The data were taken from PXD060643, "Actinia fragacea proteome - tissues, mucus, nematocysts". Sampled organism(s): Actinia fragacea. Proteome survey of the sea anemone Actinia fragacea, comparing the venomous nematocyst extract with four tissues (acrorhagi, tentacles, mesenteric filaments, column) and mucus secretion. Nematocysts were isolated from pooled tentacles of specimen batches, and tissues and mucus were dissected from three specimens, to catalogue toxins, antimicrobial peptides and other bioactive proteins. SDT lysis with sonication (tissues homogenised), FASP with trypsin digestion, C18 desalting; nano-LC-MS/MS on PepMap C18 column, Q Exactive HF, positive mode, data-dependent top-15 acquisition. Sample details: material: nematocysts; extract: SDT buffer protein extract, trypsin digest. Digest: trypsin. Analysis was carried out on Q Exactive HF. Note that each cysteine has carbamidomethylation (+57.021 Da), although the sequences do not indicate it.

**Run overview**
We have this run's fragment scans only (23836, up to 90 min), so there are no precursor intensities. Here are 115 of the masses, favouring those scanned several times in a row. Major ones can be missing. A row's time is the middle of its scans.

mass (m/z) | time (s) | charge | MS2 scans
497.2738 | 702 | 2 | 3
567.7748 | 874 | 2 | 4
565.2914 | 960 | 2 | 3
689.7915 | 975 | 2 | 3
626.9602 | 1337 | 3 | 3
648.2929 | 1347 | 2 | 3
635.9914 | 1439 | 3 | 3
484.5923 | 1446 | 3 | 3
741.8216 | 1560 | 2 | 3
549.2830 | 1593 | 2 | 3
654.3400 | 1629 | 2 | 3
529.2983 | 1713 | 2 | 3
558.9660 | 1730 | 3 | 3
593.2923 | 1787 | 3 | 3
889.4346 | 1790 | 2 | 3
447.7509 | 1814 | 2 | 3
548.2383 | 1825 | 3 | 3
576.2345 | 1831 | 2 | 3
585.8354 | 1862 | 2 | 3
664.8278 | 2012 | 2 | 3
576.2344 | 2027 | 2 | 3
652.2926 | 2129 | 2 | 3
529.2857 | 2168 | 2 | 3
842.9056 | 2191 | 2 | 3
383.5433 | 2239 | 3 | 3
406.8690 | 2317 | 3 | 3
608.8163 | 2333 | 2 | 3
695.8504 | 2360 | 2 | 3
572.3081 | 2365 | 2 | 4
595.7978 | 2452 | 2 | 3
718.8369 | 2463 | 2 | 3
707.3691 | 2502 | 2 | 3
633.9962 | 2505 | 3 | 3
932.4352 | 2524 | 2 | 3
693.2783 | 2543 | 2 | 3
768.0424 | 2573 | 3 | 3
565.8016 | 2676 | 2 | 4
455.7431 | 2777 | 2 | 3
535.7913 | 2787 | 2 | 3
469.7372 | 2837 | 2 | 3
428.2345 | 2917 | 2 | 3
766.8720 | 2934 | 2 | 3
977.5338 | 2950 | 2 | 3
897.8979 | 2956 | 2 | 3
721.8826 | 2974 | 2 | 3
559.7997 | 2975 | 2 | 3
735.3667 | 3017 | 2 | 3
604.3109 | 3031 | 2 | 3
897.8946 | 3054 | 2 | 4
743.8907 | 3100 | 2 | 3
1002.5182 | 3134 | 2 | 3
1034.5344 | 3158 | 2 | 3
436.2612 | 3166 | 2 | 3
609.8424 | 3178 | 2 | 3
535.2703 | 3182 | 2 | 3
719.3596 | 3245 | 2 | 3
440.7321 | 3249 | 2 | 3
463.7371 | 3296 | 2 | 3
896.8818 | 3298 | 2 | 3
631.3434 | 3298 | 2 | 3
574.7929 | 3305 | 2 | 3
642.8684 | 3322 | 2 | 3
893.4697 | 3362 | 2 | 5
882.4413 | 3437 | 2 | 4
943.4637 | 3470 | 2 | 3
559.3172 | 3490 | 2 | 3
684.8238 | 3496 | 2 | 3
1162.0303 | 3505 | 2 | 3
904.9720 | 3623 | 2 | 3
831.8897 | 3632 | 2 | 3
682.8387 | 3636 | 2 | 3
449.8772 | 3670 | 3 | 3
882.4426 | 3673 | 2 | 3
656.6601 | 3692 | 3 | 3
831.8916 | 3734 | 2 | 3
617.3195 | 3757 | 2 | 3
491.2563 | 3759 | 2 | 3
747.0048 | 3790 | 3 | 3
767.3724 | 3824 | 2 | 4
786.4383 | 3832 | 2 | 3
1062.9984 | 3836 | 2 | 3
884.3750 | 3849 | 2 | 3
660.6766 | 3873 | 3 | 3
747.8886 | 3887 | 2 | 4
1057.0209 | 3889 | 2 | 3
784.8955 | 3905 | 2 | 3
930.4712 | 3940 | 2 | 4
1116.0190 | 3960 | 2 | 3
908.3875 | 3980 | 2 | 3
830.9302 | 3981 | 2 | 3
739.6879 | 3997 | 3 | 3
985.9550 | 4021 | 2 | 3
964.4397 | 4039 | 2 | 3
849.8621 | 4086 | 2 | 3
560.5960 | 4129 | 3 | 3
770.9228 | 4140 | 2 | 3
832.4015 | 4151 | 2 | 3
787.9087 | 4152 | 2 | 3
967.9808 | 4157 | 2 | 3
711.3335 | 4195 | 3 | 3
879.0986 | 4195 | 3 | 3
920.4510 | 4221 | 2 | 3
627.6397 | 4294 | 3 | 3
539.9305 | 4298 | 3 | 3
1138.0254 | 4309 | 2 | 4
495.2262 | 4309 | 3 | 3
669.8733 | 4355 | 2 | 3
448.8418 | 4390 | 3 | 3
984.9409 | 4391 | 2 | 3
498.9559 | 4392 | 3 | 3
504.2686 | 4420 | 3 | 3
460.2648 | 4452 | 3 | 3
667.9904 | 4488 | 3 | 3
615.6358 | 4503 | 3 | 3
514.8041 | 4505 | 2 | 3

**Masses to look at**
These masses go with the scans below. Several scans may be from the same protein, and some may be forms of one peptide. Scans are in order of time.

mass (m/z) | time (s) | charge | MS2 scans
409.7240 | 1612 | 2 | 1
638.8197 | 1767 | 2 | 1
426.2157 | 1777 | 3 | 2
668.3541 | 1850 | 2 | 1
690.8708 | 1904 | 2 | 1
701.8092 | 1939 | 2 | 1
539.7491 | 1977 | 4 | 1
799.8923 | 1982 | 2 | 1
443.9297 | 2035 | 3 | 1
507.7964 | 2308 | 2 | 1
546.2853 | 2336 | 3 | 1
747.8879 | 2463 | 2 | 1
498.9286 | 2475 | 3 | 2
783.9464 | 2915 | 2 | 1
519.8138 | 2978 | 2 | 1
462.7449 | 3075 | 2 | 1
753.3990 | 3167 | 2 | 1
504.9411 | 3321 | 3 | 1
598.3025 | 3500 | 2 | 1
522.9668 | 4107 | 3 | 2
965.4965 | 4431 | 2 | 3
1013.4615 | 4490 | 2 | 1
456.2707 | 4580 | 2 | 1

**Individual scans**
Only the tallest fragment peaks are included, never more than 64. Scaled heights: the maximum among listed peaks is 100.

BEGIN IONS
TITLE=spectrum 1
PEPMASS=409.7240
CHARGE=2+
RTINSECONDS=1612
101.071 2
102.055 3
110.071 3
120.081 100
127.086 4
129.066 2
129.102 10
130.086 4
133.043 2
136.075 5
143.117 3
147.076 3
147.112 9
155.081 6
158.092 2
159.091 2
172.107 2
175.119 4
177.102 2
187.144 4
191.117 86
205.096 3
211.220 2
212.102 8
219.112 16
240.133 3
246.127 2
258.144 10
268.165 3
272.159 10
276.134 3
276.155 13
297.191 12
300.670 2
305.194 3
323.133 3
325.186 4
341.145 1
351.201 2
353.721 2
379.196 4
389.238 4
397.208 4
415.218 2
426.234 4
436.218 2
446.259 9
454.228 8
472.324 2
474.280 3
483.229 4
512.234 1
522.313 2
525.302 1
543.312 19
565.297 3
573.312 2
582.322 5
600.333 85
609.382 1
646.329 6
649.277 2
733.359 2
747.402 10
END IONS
Labelled peaks: 147.11 [y1], 276.16 [y2], 389.24 [y3], 446.26 [y4], 543.31 [y5], 272.16 [y5(2+)], 600.33 [y6], 300.67 [y6(2+)], 747.40 [y7], 219.11 [b2], 276.13 [b3], 129.10 [y1-H2O], 130.09 [y1-NH3], 258.14 [y2-H2O], 525.30 [y5-H2O], 582.32 [y6-H2O], 191.12 [a2], 127.09 [int. GP-CO], 155.08 [int. GP], 177.10 [int. FG-CO], 205.10 [int. FG], 212.10 [int. GPG], 268.17 [int. PGL], 325.19 [int. GPGL], 397.21 [int. PGLE], 102.06 [Imm-E], 120.08 [Imm-F]
Likeliest peptide: AFGPGLEK - 0.99
Source protein: Filamin-A-like (LOC116305872, A0A6P8IWE9, Actinia tenebrosa)

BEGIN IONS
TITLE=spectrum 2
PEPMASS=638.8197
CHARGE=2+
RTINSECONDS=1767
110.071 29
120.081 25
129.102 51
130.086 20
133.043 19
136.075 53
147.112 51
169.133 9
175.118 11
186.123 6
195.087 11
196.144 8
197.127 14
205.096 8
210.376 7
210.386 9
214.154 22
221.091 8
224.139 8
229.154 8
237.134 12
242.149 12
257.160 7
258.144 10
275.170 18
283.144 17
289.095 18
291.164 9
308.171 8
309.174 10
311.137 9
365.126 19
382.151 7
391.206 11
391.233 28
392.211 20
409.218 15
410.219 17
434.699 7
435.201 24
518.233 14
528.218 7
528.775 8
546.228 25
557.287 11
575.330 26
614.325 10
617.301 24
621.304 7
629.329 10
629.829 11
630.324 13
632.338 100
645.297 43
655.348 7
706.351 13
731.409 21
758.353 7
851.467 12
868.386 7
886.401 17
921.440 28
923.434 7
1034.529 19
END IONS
Labelled peaks: 147.11 [y1], 391.23 [y3], 632.34 [y6], 731.41 [y7], 528.78 [y10(2+)], 557.29 [y11(2+)], 221.09 [b2], 546.23 [b5], 645.30 [b6], 886.40 [b9], 129.10 [y1-H2O], 130.09 [y1-NH3], 614.33 [y6-H2O], 528.22 [b5-H2O], 868.39 [b9-H2O], 434.70 [b9-H2O(2+)], 518.23 [a5], 617.30 [a6], 169.13 [int. VP-CO], 197.13 [int. VP], 237.13 [int. HV], 391.21 [int. HVPG], 110.07 [Imm-H], 120.08 [Imm-F], 136.08 [Imm-Y]
Likeliest peptide: YGSTHVPGSPFK - 0.99
Source protein: Filamin-A-like (LOC116305872, A0A6P8IWE9, Actinia tenebrosa)

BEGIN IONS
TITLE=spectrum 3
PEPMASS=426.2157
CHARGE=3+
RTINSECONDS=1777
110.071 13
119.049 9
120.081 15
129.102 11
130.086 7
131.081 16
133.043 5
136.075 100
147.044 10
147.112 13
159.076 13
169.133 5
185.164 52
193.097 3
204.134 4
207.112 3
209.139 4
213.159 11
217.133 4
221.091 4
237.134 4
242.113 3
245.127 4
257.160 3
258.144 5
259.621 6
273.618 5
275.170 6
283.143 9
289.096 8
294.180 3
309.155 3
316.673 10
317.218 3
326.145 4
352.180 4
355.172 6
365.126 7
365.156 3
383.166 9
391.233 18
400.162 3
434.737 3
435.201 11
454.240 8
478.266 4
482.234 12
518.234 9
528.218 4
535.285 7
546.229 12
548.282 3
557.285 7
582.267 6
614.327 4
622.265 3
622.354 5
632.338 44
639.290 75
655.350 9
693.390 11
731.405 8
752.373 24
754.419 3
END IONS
The same neutral mass as scan 2, at another charge and at about the same time. Recurring here: scan 2's b2, b5, y1, y3, y6, y7 and y11(2+).
Labelled peaks: 147.11 [y1], 294.18 [y2], 391.23 [y3], 478.27 [y4], 535.29 [y5], 632.34 [y6], 316.67 [y6(2+)], 731.41 [y7], 434.74 [y8(2+)], 557.29 [y11(2+)], 221.09 [b2], 546.23 [b5], 273.62 [b5(2+)], 129.10 [y1-H2O], 130.09 [y1-NH3], 614.33 [y6-H2O], 548.28 [y11-H2O(2+)], 528.22 [b5-H2O], 193.10 [a2], 518.23 [a5], 209.14 [int. HV-CO], 217.13 [int. PF-CO], 237.13 [int. HV], 242.11 [int. PGS], 245.13 [int. PF], 326.15 [int. STH], 383.17 [int. GSTH], 110.07 [Imm-H], 120.08 [Imm-F], 136.08 [Imm-Y]
Likeliest peptide: YGSTHVPGSPFK - 0.99
Source protein: Filamin-A-like (LOC116305872, A0A6P8IWE9, Actinia tenebrosa)

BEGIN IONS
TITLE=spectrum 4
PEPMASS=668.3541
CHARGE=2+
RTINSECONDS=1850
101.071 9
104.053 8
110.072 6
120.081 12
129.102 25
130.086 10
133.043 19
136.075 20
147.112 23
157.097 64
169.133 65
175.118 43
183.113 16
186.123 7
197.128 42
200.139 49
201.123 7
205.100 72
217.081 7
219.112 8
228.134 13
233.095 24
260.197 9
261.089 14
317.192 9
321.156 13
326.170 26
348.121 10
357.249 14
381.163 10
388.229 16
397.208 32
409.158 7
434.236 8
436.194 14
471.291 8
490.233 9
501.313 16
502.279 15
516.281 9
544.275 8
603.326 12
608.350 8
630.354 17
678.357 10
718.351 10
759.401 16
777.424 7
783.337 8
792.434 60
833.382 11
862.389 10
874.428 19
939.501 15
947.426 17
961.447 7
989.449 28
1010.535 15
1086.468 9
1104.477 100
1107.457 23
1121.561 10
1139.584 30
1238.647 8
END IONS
Labelled peaks: 147.11 [y1], 260.20 [y2], 357.25 [y3], 471.29 [y4], 608.35 [y5], 792.43 [y7], 939.50 [y8], 1010.54 [y9], 1139.58 [y10], 1238.65 [y11], 197.13 [b2], 326.17 [b3], 397.21 [b4], 544.28 [b5], 490.23 [b9(2+)], 129.10 [y1-H2O], 130.09 [y1-NH3], 678.36 [y6-NH3], 1121.56 [y10-H2O], 961.45 [b9-H2O], 169.13 [a2], 516.28 [a5], 436.19 [int. PSHN], 110.07 [Imm-H], 120.08 [Imm-F]
Likeliest peptide: PVEAFPSHNPIK - 0.99
Source protein: Filamin-A-like (LOC116305872, A0A6P8IWE9, Actinia tenebrosa)

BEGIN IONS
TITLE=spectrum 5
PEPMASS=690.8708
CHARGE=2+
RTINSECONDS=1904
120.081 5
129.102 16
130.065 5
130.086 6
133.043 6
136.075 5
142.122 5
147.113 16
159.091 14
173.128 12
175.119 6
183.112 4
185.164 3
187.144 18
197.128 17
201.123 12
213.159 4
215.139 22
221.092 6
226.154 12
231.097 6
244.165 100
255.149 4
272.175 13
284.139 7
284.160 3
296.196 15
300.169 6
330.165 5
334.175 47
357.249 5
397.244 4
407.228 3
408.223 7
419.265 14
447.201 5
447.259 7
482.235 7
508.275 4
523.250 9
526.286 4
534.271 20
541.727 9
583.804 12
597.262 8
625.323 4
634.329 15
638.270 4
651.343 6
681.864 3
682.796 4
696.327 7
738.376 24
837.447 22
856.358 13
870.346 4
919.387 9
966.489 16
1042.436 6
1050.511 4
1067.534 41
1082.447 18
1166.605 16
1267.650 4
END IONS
Labelled peaks: 147.11 [y1], 408.22 [y3], 523.25 [y4], 651.34 [y5], 738.38 [y6], 837.45 [y7], 966.49 [y8], 1067.53 [y9], 534.27 [y9(2+)], 1166.61 [y10], 583.80 [y10(2+)], 1267.65 [y11], 634.33 [y11(2+)], 215.14 [b2], 129.10 [y1-H2O], 130.09 [y1-NH3], 1050.51 [y9-NH3], 625.32 [y11-H2O(2+)], 197.13 [b2-H2O], 296.20 [b3-H2O], 397.24 [b4-H2O], 526.29 [b5-H2O], 187.14 [a2], 681.86 [precursor-H2O(2+)], 173.13 [int. TV-CO], 183.11 [int. TV-H2O], 201.12 [int. TV], 231.10 [int. TE], 330.17 [int. VTE], 120.08 [Imm-F]
Likeliest peptide: ITVTEVSKDNFK - 0.99
Source protein: Filamin-A-like (LOC116305872, A0A6P8IWE9, Actinia tenebrosa)

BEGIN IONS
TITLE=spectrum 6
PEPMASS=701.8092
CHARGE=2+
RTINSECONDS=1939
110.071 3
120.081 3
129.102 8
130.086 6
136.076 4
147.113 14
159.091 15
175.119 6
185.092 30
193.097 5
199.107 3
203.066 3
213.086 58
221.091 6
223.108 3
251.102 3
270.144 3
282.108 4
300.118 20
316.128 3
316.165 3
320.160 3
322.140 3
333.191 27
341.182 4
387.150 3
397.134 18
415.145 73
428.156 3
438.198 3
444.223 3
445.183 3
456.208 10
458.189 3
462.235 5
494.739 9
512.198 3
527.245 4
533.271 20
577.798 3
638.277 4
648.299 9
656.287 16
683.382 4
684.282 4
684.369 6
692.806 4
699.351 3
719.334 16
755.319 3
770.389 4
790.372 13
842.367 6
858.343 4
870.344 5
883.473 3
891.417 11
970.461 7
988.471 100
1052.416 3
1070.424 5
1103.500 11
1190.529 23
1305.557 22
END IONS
Labelled peaks: 147.11 [y1], 333.19 [y2], 462.24 [y3], 533.27 [y4], 648.30 [y5], 719.33 [y6], 790.37 [y7], 891.42 [y8], 988.47 [y9], 494.74 [y9(2+)], 1103.50 [y10], 1190.53 [y11], 1305.56 [y12], 213.09 [b2], 300.12 [b3], 415.15 [b4], 512.20 [b5], 684.28 [b7], 755.32 [b8], 870.34 [b9], 1070.42 [b11], 129.10 [y1-H2O], 130.09 [y1-NH3], 316.17 [y2-NH3], 444.22 [y3-H2O], 970.46 [y9-H2O], 282.11 [b3-H2O], 397.13 [b4-H2O], 1052.42 [b11-H2O], 185.09 [a2], 387.15 [a4], 656.29 [a7], 692.81 [precursor-H2O(2+)], 199.11 [int. PT], 203.07 [int. DS], 270.14 [int. PTA], 316.13 [int. EW], 341.18 [int. PTAA], 456.21 [int. PTAAD], 527.25 [int. PTAADA], 159.09 [Imm-W]
Likeliest peptide: PDSDPTAADAEWK - 0.99
Source protein: Filamin-A-like (LOC116305872, A0A6P8IWE9, Actinia tenebrosa)

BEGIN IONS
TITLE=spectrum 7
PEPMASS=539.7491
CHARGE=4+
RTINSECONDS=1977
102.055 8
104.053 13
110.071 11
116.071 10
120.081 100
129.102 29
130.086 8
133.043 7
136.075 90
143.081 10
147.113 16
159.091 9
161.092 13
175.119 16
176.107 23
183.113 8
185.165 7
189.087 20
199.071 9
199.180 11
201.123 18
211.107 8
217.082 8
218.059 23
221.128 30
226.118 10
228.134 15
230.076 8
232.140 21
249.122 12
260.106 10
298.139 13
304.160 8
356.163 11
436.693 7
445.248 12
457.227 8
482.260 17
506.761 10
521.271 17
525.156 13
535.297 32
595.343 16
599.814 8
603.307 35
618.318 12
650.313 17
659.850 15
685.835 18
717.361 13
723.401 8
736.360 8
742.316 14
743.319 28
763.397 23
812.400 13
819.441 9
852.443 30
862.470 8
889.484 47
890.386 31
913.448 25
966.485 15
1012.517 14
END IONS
Labelled peaks: 147.11 [y1], 535.30 [y5], 889.48 [y8], 445.25 [y8(2+)], 603.31 [y11(2+)], 659.85 [y12(2+)], 717.36 [y13(2+)], 230.08 [b2], 129.10 [y1-H2O], 130.09 [y1-NH3], 102.06 [Imm-E], 110.07 [Imm-H], 133.04 [Imm-C(cam)], 136.08 [Imm-Y]
Likeliest peptide: DNGDGTYDIGCVPKEPGPHK - 0.90
Source protein: Filamin-A-like (LOC116305872, A0A6P8IWE9, Actinia tenebrosa)

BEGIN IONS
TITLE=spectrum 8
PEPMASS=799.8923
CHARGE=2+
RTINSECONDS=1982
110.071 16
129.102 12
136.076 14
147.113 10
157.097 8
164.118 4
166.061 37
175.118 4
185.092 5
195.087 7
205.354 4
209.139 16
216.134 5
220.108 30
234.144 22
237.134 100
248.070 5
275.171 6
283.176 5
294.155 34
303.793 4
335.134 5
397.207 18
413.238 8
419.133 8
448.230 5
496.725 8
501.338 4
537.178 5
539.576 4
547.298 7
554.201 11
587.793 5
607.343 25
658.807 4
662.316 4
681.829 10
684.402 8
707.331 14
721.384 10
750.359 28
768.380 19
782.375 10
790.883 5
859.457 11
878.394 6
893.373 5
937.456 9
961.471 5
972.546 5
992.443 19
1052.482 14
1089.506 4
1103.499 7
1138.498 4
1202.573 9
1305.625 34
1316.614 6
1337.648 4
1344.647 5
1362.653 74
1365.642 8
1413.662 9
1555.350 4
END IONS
Labelled peaks: 147.11 [y1], 234.14 [y2], 397.21 [y3], 607.34 [y5], 721.38 [y6], 937.46 [y8], 1052.48 [y9], 1305.63 [y12], 1362.65 [y13], 681.83 [y13(2+)], 750.36 [y14(2+)], 237.13 [b2], 294.16 [b3], 448.23 [b5], 547.30 [b6], 662.32 [b7], 878.39 [b9], 992.44 [b10], 496.73 [b10(2+)], 1089.51 [b11], 1202.57 [b12], 1365.64 [b13], 129.10 [y1-H2O], 216.13 [y2-H2O], 1344.65 [y13-H2O], 209.14 [a2], 1337.65 [a13], 790.88 [precursor-H2O(2+)], 157.10 [int. GV], 195.09 [int. HG], 110.07 [Imm-H], 136.08 [Imm-Y]
Likeliest peptide: VHGPGVDTDNPLYSK - 0.99
Source protein: Filamin-A-like (LOC116305872, A0A6P8IWE9, Actinia tenebrosa)

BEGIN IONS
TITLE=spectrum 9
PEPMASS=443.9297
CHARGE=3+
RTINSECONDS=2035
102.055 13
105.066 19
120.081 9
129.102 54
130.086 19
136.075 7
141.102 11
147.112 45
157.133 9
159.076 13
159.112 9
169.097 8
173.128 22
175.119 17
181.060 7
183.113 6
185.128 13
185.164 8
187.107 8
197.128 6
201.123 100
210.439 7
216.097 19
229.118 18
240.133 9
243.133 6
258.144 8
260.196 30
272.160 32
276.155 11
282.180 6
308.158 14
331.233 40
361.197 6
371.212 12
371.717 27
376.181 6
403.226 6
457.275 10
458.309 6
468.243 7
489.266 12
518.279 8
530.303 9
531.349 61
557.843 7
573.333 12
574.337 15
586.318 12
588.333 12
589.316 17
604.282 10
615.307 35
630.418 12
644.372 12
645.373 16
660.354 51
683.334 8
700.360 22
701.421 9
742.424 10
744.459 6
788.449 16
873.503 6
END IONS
Labelled peaks: 147.11 [y1], 260.20 [y2], 331.23 [y3], 531.35 [y5], 630.42 [y6], 744.46 [y7], 873.50 [y8], 557.84 [y10(2+)], 216.10 [b2], 457.28 [b4], 586.32 [b5], 700.36 [b6], 129.10 [y1-H2O], 130.09 [y1-NH3], 683.33 [b6-NH3], 272.16 [int. SIA], 102.06 [Imm-E]
Likeliest peptide: SQKIENVSIALK - 0.99
Source protein: Filamin-A-like (LOC116305872, A0A6P8IWE9, Actinia tenebrosa)
Probable second peptide in the scan: VSLVLNDK, charge 2, m/z 444.26; its peaks: 187.11 [b2], 376.18 [y3], 489.27 [y4], 588.33 [y5], 701.42 [y6], 788.45 [y7]

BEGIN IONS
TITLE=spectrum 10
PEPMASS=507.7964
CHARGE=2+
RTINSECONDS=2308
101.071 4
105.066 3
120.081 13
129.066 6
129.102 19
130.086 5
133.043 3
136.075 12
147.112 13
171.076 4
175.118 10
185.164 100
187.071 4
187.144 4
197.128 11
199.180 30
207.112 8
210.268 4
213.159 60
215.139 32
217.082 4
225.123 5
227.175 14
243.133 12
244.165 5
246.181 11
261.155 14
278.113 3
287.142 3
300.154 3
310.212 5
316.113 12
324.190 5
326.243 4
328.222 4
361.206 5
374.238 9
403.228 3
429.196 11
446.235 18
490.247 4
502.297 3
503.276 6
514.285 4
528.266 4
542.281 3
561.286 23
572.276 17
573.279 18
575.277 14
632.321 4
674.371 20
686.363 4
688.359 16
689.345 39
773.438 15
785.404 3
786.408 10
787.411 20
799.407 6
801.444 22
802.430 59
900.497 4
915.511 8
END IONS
Labelled peaks: 147.11 [y1], 261.16 [y2], 374.24 [y3], 503.28 [y4], 632.32 [y5], 689.35 [y6], 802.43 [y7], 915.51 [y8], 213.16 [b2], 326.24 [b3], 129.10 [y1-H2O], 130.09 [y1-NH3], 785.40 [y7-NH3], 185.16 [a2], 300.15 [int. LGE], 316.11 [int. GEE], 429.20 [int. LGEE]
Likeliest peptide: VLLGEELNK - 0.99
Source protein: Malate synthase (LOC116307235, A0A6P8J861, Actinia tenebrosa)

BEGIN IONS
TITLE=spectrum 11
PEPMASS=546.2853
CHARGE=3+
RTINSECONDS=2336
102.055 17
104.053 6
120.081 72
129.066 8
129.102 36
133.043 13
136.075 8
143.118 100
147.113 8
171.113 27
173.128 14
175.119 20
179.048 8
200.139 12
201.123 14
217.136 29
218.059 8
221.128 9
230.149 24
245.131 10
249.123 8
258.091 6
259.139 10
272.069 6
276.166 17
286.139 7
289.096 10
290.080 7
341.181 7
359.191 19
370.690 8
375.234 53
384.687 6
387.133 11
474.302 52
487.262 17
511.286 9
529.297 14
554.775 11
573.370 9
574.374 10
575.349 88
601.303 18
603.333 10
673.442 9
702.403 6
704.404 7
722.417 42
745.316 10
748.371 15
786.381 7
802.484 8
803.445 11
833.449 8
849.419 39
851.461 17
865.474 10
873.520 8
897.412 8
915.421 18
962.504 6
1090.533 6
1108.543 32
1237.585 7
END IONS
Labelled peaks: 175.12 [y1], 276.17 [y2], 375.23 [y3], 474.30 [y4], 575.35 [y5], 722.42 [y6], 851.46 [y7], 1108.54 [y9], 554.78 [y9(2+)], 1237.59 [y10], 171.11 [b2], 529.30 [b5], 786.38 [b7], 915.42 [b8], 259.14 [y2-NH3], 704.40 [y6-H2O], 833.45 [y7-H2O], 1090.53 [y9-H2O], 511.29 [b5-H2O], 384.69 [b7-H2O(2+)], 897.41 [b8-H2O], 143.12 [a2], 173.13 [int. TV-CO], 201.12 [int. TV], 221.13 [int. FT-CO], 230.15 [int. TK], 249.12 [int. FT], 258.09 [int. PC], 272.07 [int. CE-H2O], 290.08 [int. CE], 341.18 [int. TKE-H2O], 359.19 [int. TKE], 387.13 [int. EPC], 102.06 [Imm-E], 120.08 [Imm-F], 133.04 [Imm-C(cam)]
Likeliest peptide: GLTKEPCEFTVVTR - 0.99
Source protein: Filamin-A-like (LOC116305872, A0A6P8IWE9, Actinia tenebrosa)

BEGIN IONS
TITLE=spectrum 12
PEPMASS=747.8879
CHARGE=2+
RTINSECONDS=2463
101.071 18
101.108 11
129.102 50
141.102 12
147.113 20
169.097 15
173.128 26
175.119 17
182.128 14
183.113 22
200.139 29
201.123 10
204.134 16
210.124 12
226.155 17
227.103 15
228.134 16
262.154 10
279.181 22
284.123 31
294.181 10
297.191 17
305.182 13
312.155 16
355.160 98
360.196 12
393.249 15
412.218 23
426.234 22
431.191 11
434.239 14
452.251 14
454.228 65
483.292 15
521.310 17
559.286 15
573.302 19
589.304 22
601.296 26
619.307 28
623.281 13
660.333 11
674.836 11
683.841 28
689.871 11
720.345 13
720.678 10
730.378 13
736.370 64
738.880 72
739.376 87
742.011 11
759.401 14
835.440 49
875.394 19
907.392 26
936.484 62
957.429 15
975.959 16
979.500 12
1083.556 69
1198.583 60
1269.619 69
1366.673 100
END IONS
Labelled peaks: 175.12 [y1], 360.20 [y4], 589.30 [y6], 736.37 [y7], 835.44 [y8], 936.48 [y9], 1083.56 [y10], 1198.58 [y11], 1269.62 [y12], 1366.67 [y13], 683.84 [y13(2+)], 226.16 [b2], 297.19 [b3], 412.22 [b4], 559.29 [b5], 660.33 [b6], 759.40 [b7], 674.84 [y13-H2O(2+)], 279.18 [b3-H2O], 101.11 [a1], 738.88 [precursor-H2O(2+)], 739.38 [precursor-NH3(2+)], 141.10 [int. PA-CO], 169.10 [int. PA], 173.13 [int. TV-CO], 183.11 [int. TV-H2O], 201.12 [int. TV], 284.12 [int. PAD], 431.19 [int. PADF], 101.07 [Imm-Q]
Likeliest peptide: KPADFTVFTQGAGR - 0.99
Source protein: Filamin-A-like (LOC116305872, A0A6P8IWE9, Actinia tenebrosa)

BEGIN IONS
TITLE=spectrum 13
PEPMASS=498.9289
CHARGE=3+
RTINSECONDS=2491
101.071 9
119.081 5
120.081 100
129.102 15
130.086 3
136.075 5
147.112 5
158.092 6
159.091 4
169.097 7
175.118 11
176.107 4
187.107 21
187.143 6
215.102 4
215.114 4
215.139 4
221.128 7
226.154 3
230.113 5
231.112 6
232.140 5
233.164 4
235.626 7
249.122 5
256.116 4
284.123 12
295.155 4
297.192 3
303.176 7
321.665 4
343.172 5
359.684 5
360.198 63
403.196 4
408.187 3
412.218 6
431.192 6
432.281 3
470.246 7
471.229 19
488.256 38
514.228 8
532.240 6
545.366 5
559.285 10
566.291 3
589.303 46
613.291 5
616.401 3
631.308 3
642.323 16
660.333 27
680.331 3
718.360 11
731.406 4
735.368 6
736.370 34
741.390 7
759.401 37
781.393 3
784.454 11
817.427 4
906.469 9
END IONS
The same neutral mass as scan 12, in a different charge state and at about the same time. The peaks in common include that scan's b4, b5, b6, b7, y1, y4, y6 and y7.
Labelled peaks: 175.12 [y1], 232.14 [y2], 303.18 [y3], 360.20 [y4], 488.26 [y5], 589.30 [y6], 295.16 [y6(2+)], 736.37 [y7], 226.15 [b2], 297.19 [b3], 412.22 [b4], 559.29 [b5], 660.33 [b6], 759.40 [b7], 906.47 [b8], 158.09 [y1-NH3], 215.11 [y2-NH3], 343.17 [y4-NH3], 471.23 [y5-NH3], 718.36 [y7-H2O], 359.68 [y7-H2O(2+)], 817.43 [y8-H2O], 642.32 [b6-H2O], 321.67 [b6-H2O(2+)], 741.39 [b7-H2O], 731.41 [a7], 169.10 [int. PA], 221.13 [int. FT-CO], 230.11 [int. TQ], 231.11 [int. FT-H2O], 249.12 [int. FT], 284.12 [int. PAD], 431.19 [int. PADF], 532.24 [int. PADFT], 631.31 [int. PADFTV], 101.07 [Imm-Q], 120.08 [Imm-F]
Likeliest peptide: KPADFTVFTQGAGR - 0.99
Source protein: Filamin-A-like (LOC116305872, A0A6P8IWE9, Actinia tenebrosa)

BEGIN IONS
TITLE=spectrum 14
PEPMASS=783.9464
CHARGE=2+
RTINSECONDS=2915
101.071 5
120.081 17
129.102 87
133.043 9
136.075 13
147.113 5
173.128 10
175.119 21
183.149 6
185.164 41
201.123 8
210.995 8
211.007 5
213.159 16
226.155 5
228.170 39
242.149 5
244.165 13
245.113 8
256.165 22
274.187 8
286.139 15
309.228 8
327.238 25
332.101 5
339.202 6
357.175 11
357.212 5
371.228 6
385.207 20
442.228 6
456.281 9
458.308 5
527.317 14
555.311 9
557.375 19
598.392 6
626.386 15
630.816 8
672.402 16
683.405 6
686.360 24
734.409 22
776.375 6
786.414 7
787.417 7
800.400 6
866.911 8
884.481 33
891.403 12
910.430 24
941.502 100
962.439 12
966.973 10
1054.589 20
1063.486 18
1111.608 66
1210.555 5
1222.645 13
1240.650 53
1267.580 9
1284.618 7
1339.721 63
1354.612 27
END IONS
Labelled peaks: 175.12 [y1], 274.19 [y2], 458.31 [y4], 557.38 [y5], 672.40 [y6], 884.48 [y8], 941.50 [y9], 1054.59 [y10], 1111.61 [y11], 1240.65 [y12], 1339.72 [y13], 734.41 [y14(2+)], 228.17 [b2], 327.24 [b3], 456.28 [b4], 626.39 [b6], 683.41 [b7], 1222.65 [y12-H2O], 309.23 [b3-H2O], 598.39 [a6], 185.16 [int. IV-CO], 213.16 [int. IV], 286.14 [int. VEG], 339.20 [int. KVE-H2O], 357.18 [int. EGLG], 357.21 [int. KVE]
Likeliest peptide: VKVEGLGPDDVAIVR - 0.99
Source protein: Filamin-A-like (LOC116305872, A0A6P8IWE9, Actinia tenebrosa)

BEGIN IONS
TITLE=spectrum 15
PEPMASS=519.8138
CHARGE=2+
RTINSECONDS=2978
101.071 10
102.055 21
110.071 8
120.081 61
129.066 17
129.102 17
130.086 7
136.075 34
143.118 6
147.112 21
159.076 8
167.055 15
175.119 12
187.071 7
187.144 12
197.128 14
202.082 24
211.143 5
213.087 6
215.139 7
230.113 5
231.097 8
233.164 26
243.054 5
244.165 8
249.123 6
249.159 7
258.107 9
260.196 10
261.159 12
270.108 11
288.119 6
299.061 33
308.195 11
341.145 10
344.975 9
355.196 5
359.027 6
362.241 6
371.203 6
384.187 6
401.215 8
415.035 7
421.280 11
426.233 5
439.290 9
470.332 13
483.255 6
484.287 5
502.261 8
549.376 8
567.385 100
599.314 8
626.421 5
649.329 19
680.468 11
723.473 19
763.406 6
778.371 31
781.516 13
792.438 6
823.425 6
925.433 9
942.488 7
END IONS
Labelled peaks: 147.11 [y1], 260.20 [y2], 470.33 [y4], 567.39 [y5], 680.47 [y6], 781.52 [y7], 129.07 [b2], 258.11 [b3], 129.10 [y1-H2O], 130.09 [y1-NH3], 341.15 [b4-H2O], 101.07 [a2], 230.11 [a3], 270.11 [int. GET-H2O], 288.12 [int. GET], 308.20 [int. LPP], 421.28 [int. LPPL], 102.06 [Imm-E]
Likeliest peptide: AGETLPPLLK - 0.99
Source protein: NAD-dependent protein deacylase (LOC116300369, A0A6P8I956, Actinia tenebrosa)

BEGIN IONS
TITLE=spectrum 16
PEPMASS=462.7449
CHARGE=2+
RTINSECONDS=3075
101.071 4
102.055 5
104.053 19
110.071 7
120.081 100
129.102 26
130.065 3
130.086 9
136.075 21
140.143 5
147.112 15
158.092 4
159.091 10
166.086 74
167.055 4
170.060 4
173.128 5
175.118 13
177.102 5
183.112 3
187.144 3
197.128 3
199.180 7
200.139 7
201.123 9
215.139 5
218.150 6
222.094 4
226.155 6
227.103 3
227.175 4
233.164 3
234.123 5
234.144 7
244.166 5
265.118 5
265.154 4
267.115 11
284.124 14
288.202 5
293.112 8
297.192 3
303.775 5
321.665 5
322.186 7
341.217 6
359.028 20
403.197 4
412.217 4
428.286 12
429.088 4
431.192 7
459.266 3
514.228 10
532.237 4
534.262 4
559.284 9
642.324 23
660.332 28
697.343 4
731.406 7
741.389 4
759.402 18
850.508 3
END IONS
Relative to scan 12, this peptide measures about 570.29 Da lighter. Recurring here: that scan's b2, b3, b4, b5, b6 and b7. Shifted by that mass: scan 12's y7 to 166.09 (y1 here), y8 to 265.15 (y2 here).
Labelled peaks: 166.09 [y1], 265.15 [y2], 226.16 [b2], 297.19 [b3], 412.22 [b4], 559.28 [b5], 660.33 [b6], 759.40 [b7], 642.32 [b6-H2O], 321.67 [b6-H2O(2+)], 741.39 [b7-H2O], 731.41 [a7], 173.13 [int. TV-CO], 183.11 [int. TV-H2O], 201.12 [int. TV], 284.12 [int. PAD], 431.19 [int. PADF], 532.24 [int. PADFT], 120.08 [Imm-F]
Likeliest peptide: KPADFTVF - 0.99
Source protein: Filamin-A-like (LOC116305872, A0A6P8IWE9, Actinia tenebrosa)

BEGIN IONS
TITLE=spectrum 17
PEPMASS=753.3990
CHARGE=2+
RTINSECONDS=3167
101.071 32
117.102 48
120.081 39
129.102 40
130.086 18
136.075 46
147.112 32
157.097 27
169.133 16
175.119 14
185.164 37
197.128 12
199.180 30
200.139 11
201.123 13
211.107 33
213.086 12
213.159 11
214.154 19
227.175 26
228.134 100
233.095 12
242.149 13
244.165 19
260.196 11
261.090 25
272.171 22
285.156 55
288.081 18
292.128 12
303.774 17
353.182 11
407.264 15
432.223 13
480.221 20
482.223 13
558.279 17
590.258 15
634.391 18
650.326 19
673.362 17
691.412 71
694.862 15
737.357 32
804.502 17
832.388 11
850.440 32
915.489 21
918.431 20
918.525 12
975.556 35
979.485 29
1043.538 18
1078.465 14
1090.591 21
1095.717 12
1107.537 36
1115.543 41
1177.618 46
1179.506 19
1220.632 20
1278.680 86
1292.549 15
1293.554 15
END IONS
Labelled peaks: 147.11 [y1], 260.20 [y2], 407.26 [y3], 634.39 [y6], 691.41 [y7], 804.50 [y8], 975.56 [y10], 1090.59 [y11], 1177.62 [y12], 228.13 [b2], 129.10 [y1-H2O], 130.09 [y1-NH3], 694.86 [y14-H2O(2+)], 211.11 [b2-NH3], 200.14 [a2], 285.16 [int. GNI], 101.07 [Imm-Q], 120.08 [Imm-F]
Likeliest peptide: VQTSDGNIGGGLFIK - 0.99
Source protein: Uncharacterized protein LOC116300809 isoform X1 (LOC116300809, A0A6P8IFX4, Actinia tenebrosa)

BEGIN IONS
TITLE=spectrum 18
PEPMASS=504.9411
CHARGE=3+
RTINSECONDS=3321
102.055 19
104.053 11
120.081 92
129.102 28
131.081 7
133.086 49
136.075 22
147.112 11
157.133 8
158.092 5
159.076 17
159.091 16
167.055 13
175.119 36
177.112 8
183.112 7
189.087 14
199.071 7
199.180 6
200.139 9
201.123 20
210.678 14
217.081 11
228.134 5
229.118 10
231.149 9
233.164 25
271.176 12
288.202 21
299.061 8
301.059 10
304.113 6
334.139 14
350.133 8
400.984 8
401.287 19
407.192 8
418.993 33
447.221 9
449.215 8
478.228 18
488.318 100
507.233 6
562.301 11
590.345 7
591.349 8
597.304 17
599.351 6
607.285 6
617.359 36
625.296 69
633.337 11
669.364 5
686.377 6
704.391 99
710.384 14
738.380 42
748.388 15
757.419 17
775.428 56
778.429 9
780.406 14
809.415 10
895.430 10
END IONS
Labelled peaks: 175.12 [y1], 288.20 [y2], 401.29 [y3], 488.32 [y4], 617.36 [y5], 704.39 [y6], 775.43 [y7], 407.19 [b3], 478.23 [b4], 625.30 [b5], 738.38 [b6], 809.42 [b7], 158.09 [y1-NH3], 271.18 [y2-NH3], 599.35 [y5-H2O], 686.38 [y6-H2O], 757.42 [y7-H2O], 607.29 [b5-H2O], 597.30 [a5], 710.38 [a6], 131.08 [int. AS-CO], 159.08 [int. AS], 183.11 [int. SL-H2O], 189.09 [int. SE-CO], 199.07 [int. SE-H2O], 201.12 [int. SL], 217.08 [int. SE], 304.11 [int. SES], 334.14 [int. DAF], 350.13 [int. YDA], 102.06 [Imm-E], 120.08 [Imm-F], 136.08 [Imm-Y]
Likeliest peptide: KYDAFLASESLIR - 0.99
Source protein: Ribosomal protein (LOC116298102, A0A6P8IAQ9, Actinia tenebrosa)
Probable second peptide in the scan: LDFALNMGK, charge 2, m/z 504.76; its peaks: 147.11 [y1], 229.12 [b2], 447.22 [b4], 449.22 [y4], 562.30 [y5], 633.34 [y6], 780.41 [y7], 895.43 [y8]

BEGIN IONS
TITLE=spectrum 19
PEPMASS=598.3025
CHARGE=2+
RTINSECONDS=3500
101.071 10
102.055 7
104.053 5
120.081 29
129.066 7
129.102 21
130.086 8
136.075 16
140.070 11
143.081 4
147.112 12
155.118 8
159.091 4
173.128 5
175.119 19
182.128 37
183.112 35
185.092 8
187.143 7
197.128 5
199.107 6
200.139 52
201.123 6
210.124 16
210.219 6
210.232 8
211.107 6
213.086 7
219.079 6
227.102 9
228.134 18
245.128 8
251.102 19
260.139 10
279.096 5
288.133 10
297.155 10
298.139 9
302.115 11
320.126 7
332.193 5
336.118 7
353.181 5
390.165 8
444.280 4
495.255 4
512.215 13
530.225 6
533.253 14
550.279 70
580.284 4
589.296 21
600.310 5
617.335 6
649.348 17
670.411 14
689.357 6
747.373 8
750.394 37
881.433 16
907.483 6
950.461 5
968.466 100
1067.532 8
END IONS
Labelled peaks: 175.12 [y1], 550.28 [y4], 649.35 [y5], 750.39 [y6], 881.43 [y7], 968.47 [y8], 1067.53 [y9], 228.13 [b2], 533.25 [y4-NH3], 950.46 [y8-H2O], 210.12 [b2-H2O], 211.11 [b2-NH3], 297.16 [b3-H2O], 298.14 [b3-NH3], 530.23 [b5-NH3], 101.07 [a1], 200.14 [a2], 589.30 [precursor-H2O(2+)], 173.13 [int. TV-CO], 183.11 [int. TV-H2O], 197.13 [int. VP], 201.12 [int. TV], 219.08 [int. SM], 245.13 [int. PF], 302.12 [int. SMT-H2O], 320.13 [int. SMT], 104.05 [Imm-M], 120.08 [Imm-F]
Likeliest peptide: QVSMTVPFMR - 0.99
Source protein: Malate synthase (LOC116307235, A0A6P8J861, Actinia tenebrosa)

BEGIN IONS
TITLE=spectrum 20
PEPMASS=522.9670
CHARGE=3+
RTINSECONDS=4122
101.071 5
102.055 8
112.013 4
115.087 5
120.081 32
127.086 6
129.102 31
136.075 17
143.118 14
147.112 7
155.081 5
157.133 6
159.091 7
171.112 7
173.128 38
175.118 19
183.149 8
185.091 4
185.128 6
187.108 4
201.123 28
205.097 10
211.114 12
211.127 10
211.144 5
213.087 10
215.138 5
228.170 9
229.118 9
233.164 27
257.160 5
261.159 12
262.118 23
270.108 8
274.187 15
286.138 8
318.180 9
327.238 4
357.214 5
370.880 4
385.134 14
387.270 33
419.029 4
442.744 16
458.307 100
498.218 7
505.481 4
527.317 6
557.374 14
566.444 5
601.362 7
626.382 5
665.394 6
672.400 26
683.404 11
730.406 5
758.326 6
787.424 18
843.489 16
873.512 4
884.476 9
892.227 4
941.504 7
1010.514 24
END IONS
Same neutral mass as scan 14, at another charge, but 20 min later. Recurring here: that scan's b7, y1, y2, y4, y5, y6, y8 and y9.
Labelled peaks: 175.12 [y1], 274.19 [y2], 387.27 [y3], 458.31 [y4], 557.37 [y5], 672.40 [y6], 787.42 [y7], 884.48 [y8], 442.74 [y8(2+)], 941.50 [y9], 228.17 [b2], 327.24 [b3], 626.38 [b6], 683.40 [b7], 1010.51 [b10], 211.14 [b2-NH3], 665.39 [b7-H2O], 127.09 [int. GP-CO], 143.12 [int. GL-CO], 155.08 [int. GP], 157.13 [int. AI-CO], 171.11 [int. GL], 185.09 [int. PD-CO], 185.13 [int. AI], 201.12 [int. VE-CO], 213.09 [int. PD], 229.12 [int. VE], 270.11 [int. GPD], 286.14 [int. VEG], 357.21 [int. KVE], 385.13 [int. GPDD], 498.22 [int. PDDVA], 102.06 [Imm-E]
Likeliest peptide: VKVEGLGPDDVAIVR - 0.99
Source protein: Filamin-A-like (LOC116305872, A0A6P8IWE9, Actinia tenebrosa)

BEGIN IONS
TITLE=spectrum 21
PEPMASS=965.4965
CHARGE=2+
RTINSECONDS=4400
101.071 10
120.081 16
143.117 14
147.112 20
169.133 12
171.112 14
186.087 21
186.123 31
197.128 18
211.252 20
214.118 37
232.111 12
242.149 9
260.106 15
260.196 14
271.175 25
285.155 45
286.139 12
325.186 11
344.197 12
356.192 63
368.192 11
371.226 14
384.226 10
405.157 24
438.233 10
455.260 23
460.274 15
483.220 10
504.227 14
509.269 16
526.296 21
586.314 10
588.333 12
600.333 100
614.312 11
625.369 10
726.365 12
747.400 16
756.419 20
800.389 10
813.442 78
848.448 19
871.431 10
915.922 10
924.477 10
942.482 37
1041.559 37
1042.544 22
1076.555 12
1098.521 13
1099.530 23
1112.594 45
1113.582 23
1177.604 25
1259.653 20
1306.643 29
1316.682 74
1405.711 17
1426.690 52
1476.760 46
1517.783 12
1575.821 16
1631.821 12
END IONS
Labelled peaks: 147.11 [y1], 260.20 [y2], 460.27 [y4], 588.33 [y5], 756.42 [y7], 813.44 [y8], 942.48 [y9], 1041.56 [y10], 1112.59 [y11], 1259.65 [y12], 1316.68 [y13], 1631.82 [y16], 186.09 [b3], 614.31 [b7], 371.23 [y3-H2O], 924.48 [y9-H2O], 483.22 [b6-H2O], 800.39 [b9-H2O], 871.43 [b10-H2O], 1099.53 [b12-H2O], 101.07 [a2], 586.31 [a7], 242.15 [int. AGI], 286.14 [int. GID], 368.19 [int. PAQA], 120.08 [Imm-F]
Likeliest peptide: GAGIDSLGFAVEGPAQAEIK - 0.99
Source protein: Filamin-A-like (LOC116305872, A0A6P8IWE9, Actinia tenebrosa)
Probable second peptide in the scan: NVAAVAVETDITFPQVEK, charge 2, m/z 966.01; its peaks: 214.12 [b2], 285.16 [b3], 356.19 [b4], 455.26 [b5], 526.30 [b6], 600.33 [y5], 625.37 [b7], 747.40 [y6], 848.45 [y7], 1076.56 [y9], 1177.60 [y10], 1306.64 [y11], 1405.71 [y12], 1476.76 [y13], 1575.82 [y14]

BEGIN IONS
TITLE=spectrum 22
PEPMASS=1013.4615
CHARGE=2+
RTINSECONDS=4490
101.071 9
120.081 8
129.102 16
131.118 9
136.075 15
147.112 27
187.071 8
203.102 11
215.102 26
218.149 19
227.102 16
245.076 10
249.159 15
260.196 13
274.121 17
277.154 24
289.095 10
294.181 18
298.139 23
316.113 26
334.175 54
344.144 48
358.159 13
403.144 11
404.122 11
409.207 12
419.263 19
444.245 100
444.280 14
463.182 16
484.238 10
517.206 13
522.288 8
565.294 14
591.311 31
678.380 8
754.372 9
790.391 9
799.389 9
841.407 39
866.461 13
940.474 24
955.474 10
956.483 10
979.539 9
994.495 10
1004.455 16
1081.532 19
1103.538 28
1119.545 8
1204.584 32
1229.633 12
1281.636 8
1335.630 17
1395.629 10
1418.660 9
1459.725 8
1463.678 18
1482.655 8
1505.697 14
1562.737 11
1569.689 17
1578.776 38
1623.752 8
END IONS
Labelled peaks: 147.11 [y1], 218.15 [y2], 444.25 [y4], 591.31 [y5], 754.37 [y6], 841.41 [y7], 940.47 [y8], 1103.54 [y9], 1204.58 [y10], 1335.63 [y11], 1482.66 [y12], 1569.69 [y13], 215.10 [b2], 344.14 [b3], 129.10 [y1-H2O], 1418.66 [y12-CH4SO], 1505.70 [y13-CH4SO], 1004.46 [precursor-H2O(2+)], 227.10 [int. PE], 245.08 [int. DE], 298.14 [int. PEA], 358.16 [int. DEL], 120.08 [Imm-F], 136.08 [Imm-Y]
Likeliest peptide: VDELSM[+15.9949]MTYVSYFPEAK - 0.95
Source protein: Filamin-A-like (LOC116305872, A0A6P8IWE9, Actinia tenebrosa)

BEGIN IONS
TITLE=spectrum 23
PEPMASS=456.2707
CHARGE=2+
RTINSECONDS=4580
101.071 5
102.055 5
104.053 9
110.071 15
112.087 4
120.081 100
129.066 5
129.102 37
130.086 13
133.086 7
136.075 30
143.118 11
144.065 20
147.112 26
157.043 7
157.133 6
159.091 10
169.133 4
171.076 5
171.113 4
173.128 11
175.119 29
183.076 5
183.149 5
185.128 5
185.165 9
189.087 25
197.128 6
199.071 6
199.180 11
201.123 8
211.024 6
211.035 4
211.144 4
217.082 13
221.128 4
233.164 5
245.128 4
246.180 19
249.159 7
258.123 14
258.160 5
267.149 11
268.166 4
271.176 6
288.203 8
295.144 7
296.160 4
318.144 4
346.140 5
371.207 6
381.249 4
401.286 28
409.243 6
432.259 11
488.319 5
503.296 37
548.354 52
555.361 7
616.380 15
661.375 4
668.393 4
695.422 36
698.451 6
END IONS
Labelled peaks: 147.11 [y1], 246.18 [y2], 432.26 [y3], 503.30 [y4], 616.38 [y5], 183.08 [b2], 296.16 [b3], 409.24 [b4], 129.10 [y1-H2O], 130.09 [y1-NH3], 268.17 [a3], 381.25 [a4], 101.07 [Imm-Q], 159.09 [Imm-W]
Likeliest peptide: [-17.0265]-QALLAWVK - 0.99
Source protein: Filamin-A-like (LOC116305872, A0A6P8IWE9, Actinia tenebrosa)

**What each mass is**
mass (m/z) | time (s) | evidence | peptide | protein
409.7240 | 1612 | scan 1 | AFGPGLEK | Filamin-A-like (A0A6P8IWE9)
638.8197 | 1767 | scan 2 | YGSTHVPGSPFK | Filamin-A-like (A0A6P8IWE9)
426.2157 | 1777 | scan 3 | YGSTHVPGSPFK | Filamin-A-like (A0A6P8IWE9)
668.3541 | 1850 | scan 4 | PVEAFPSHNPIK | Filamin-A-like (A0A6P8IWE9)
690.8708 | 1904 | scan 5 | ITVTEVSKDNFK | Filamin-A-like (A0A6P8IWE9)
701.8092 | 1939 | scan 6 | PDSDPTAADAEWK | Filamin-A-like (A0A6P8IWE9)
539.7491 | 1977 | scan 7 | DNGDGTYDIGCVPKEPGPHK | Filamin-A-like (A0A6P8IWE9)
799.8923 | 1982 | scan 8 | VHGPGVDTDNPLYSK | Filamin-A-like (A0A6P8IWE9)
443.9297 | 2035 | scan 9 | SQKIENVSIALK | Filamin-A-like (A0A6P8IWE9)
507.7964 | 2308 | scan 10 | VLLGEELNK | Malate synthase (A0A6P8J861)
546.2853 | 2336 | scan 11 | GLTKEPCEFTVVTR | Filamin-A-like (A0A6P8IWE9)
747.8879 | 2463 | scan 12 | KPADFTVFTQGAGR | Filamin-A-like (A0A6P8IWE9)
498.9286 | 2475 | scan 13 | KPADFTVFTQGAGR | Filamin-A-like (A0A6P8IWE9)
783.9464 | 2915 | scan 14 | VKVEGLGPDDVAIVR | Filamin-A-like (A0A6P8IWE9)
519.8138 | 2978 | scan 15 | AGETLPPLLK | NAD-dependent protein deacylase (A0A6P8I956)
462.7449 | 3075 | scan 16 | KPADFTVF | Filamin-A-like (A0A6P8IWE9)
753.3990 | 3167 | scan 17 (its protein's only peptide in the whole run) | VQTSDGNIGGGLFIK | Uncharacterized protein LOC116300809 isoform X1 (A0A6P8IFX4) (rests on one peptide)
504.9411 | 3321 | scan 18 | KYDAFLASESLIR | Ribosomal protein (A0A6P8IAQ9)
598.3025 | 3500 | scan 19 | QVSMTVPFMR | Malate synthase (A0A6P8J861)
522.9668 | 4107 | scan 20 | VKVEGLGPDDVAIVR | Filamin-A-like (A0A6P8IWE9)
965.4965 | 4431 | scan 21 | GAGIDSLGFAVEGPAQAEIK | Filamin-A-like (A0A6P8IWE9)
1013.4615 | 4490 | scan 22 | VDELSM[+15.9949]MTYVSYFPEAK | Filamin-A-like (A0A6P8IWE9)
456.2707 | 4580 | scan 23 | [-17.0265]-QALLAWVK | Filamin-A-like (A0A6P8IWE9)

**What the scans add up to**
- Scans 1, 2, 3, 4, 5, 6, 7, 8, 9, 11, 12, 13, 14, 16, 20, 21, 22 and 23: 15 peptides of Filamin-A-like (LOC116305872, A0A6P8IWE9, Actinia tenebrosa). These scans cover residues 12-24, 82-93, 153-160, 236-252, 285-298, 587-606, 754-761, 918-929, 990-1001, 1231-1245, 1424-1438, 1545-1556, 1573-1592 and 1629-1642 of its 2923 residues.
- Scans 10 and 19: 2 peptides of Malate synthase (LOC116307235, A0A6P8J861, Actinia tenebrosa). These scans cover residues 359-368 and 541-549 of its 593 residues.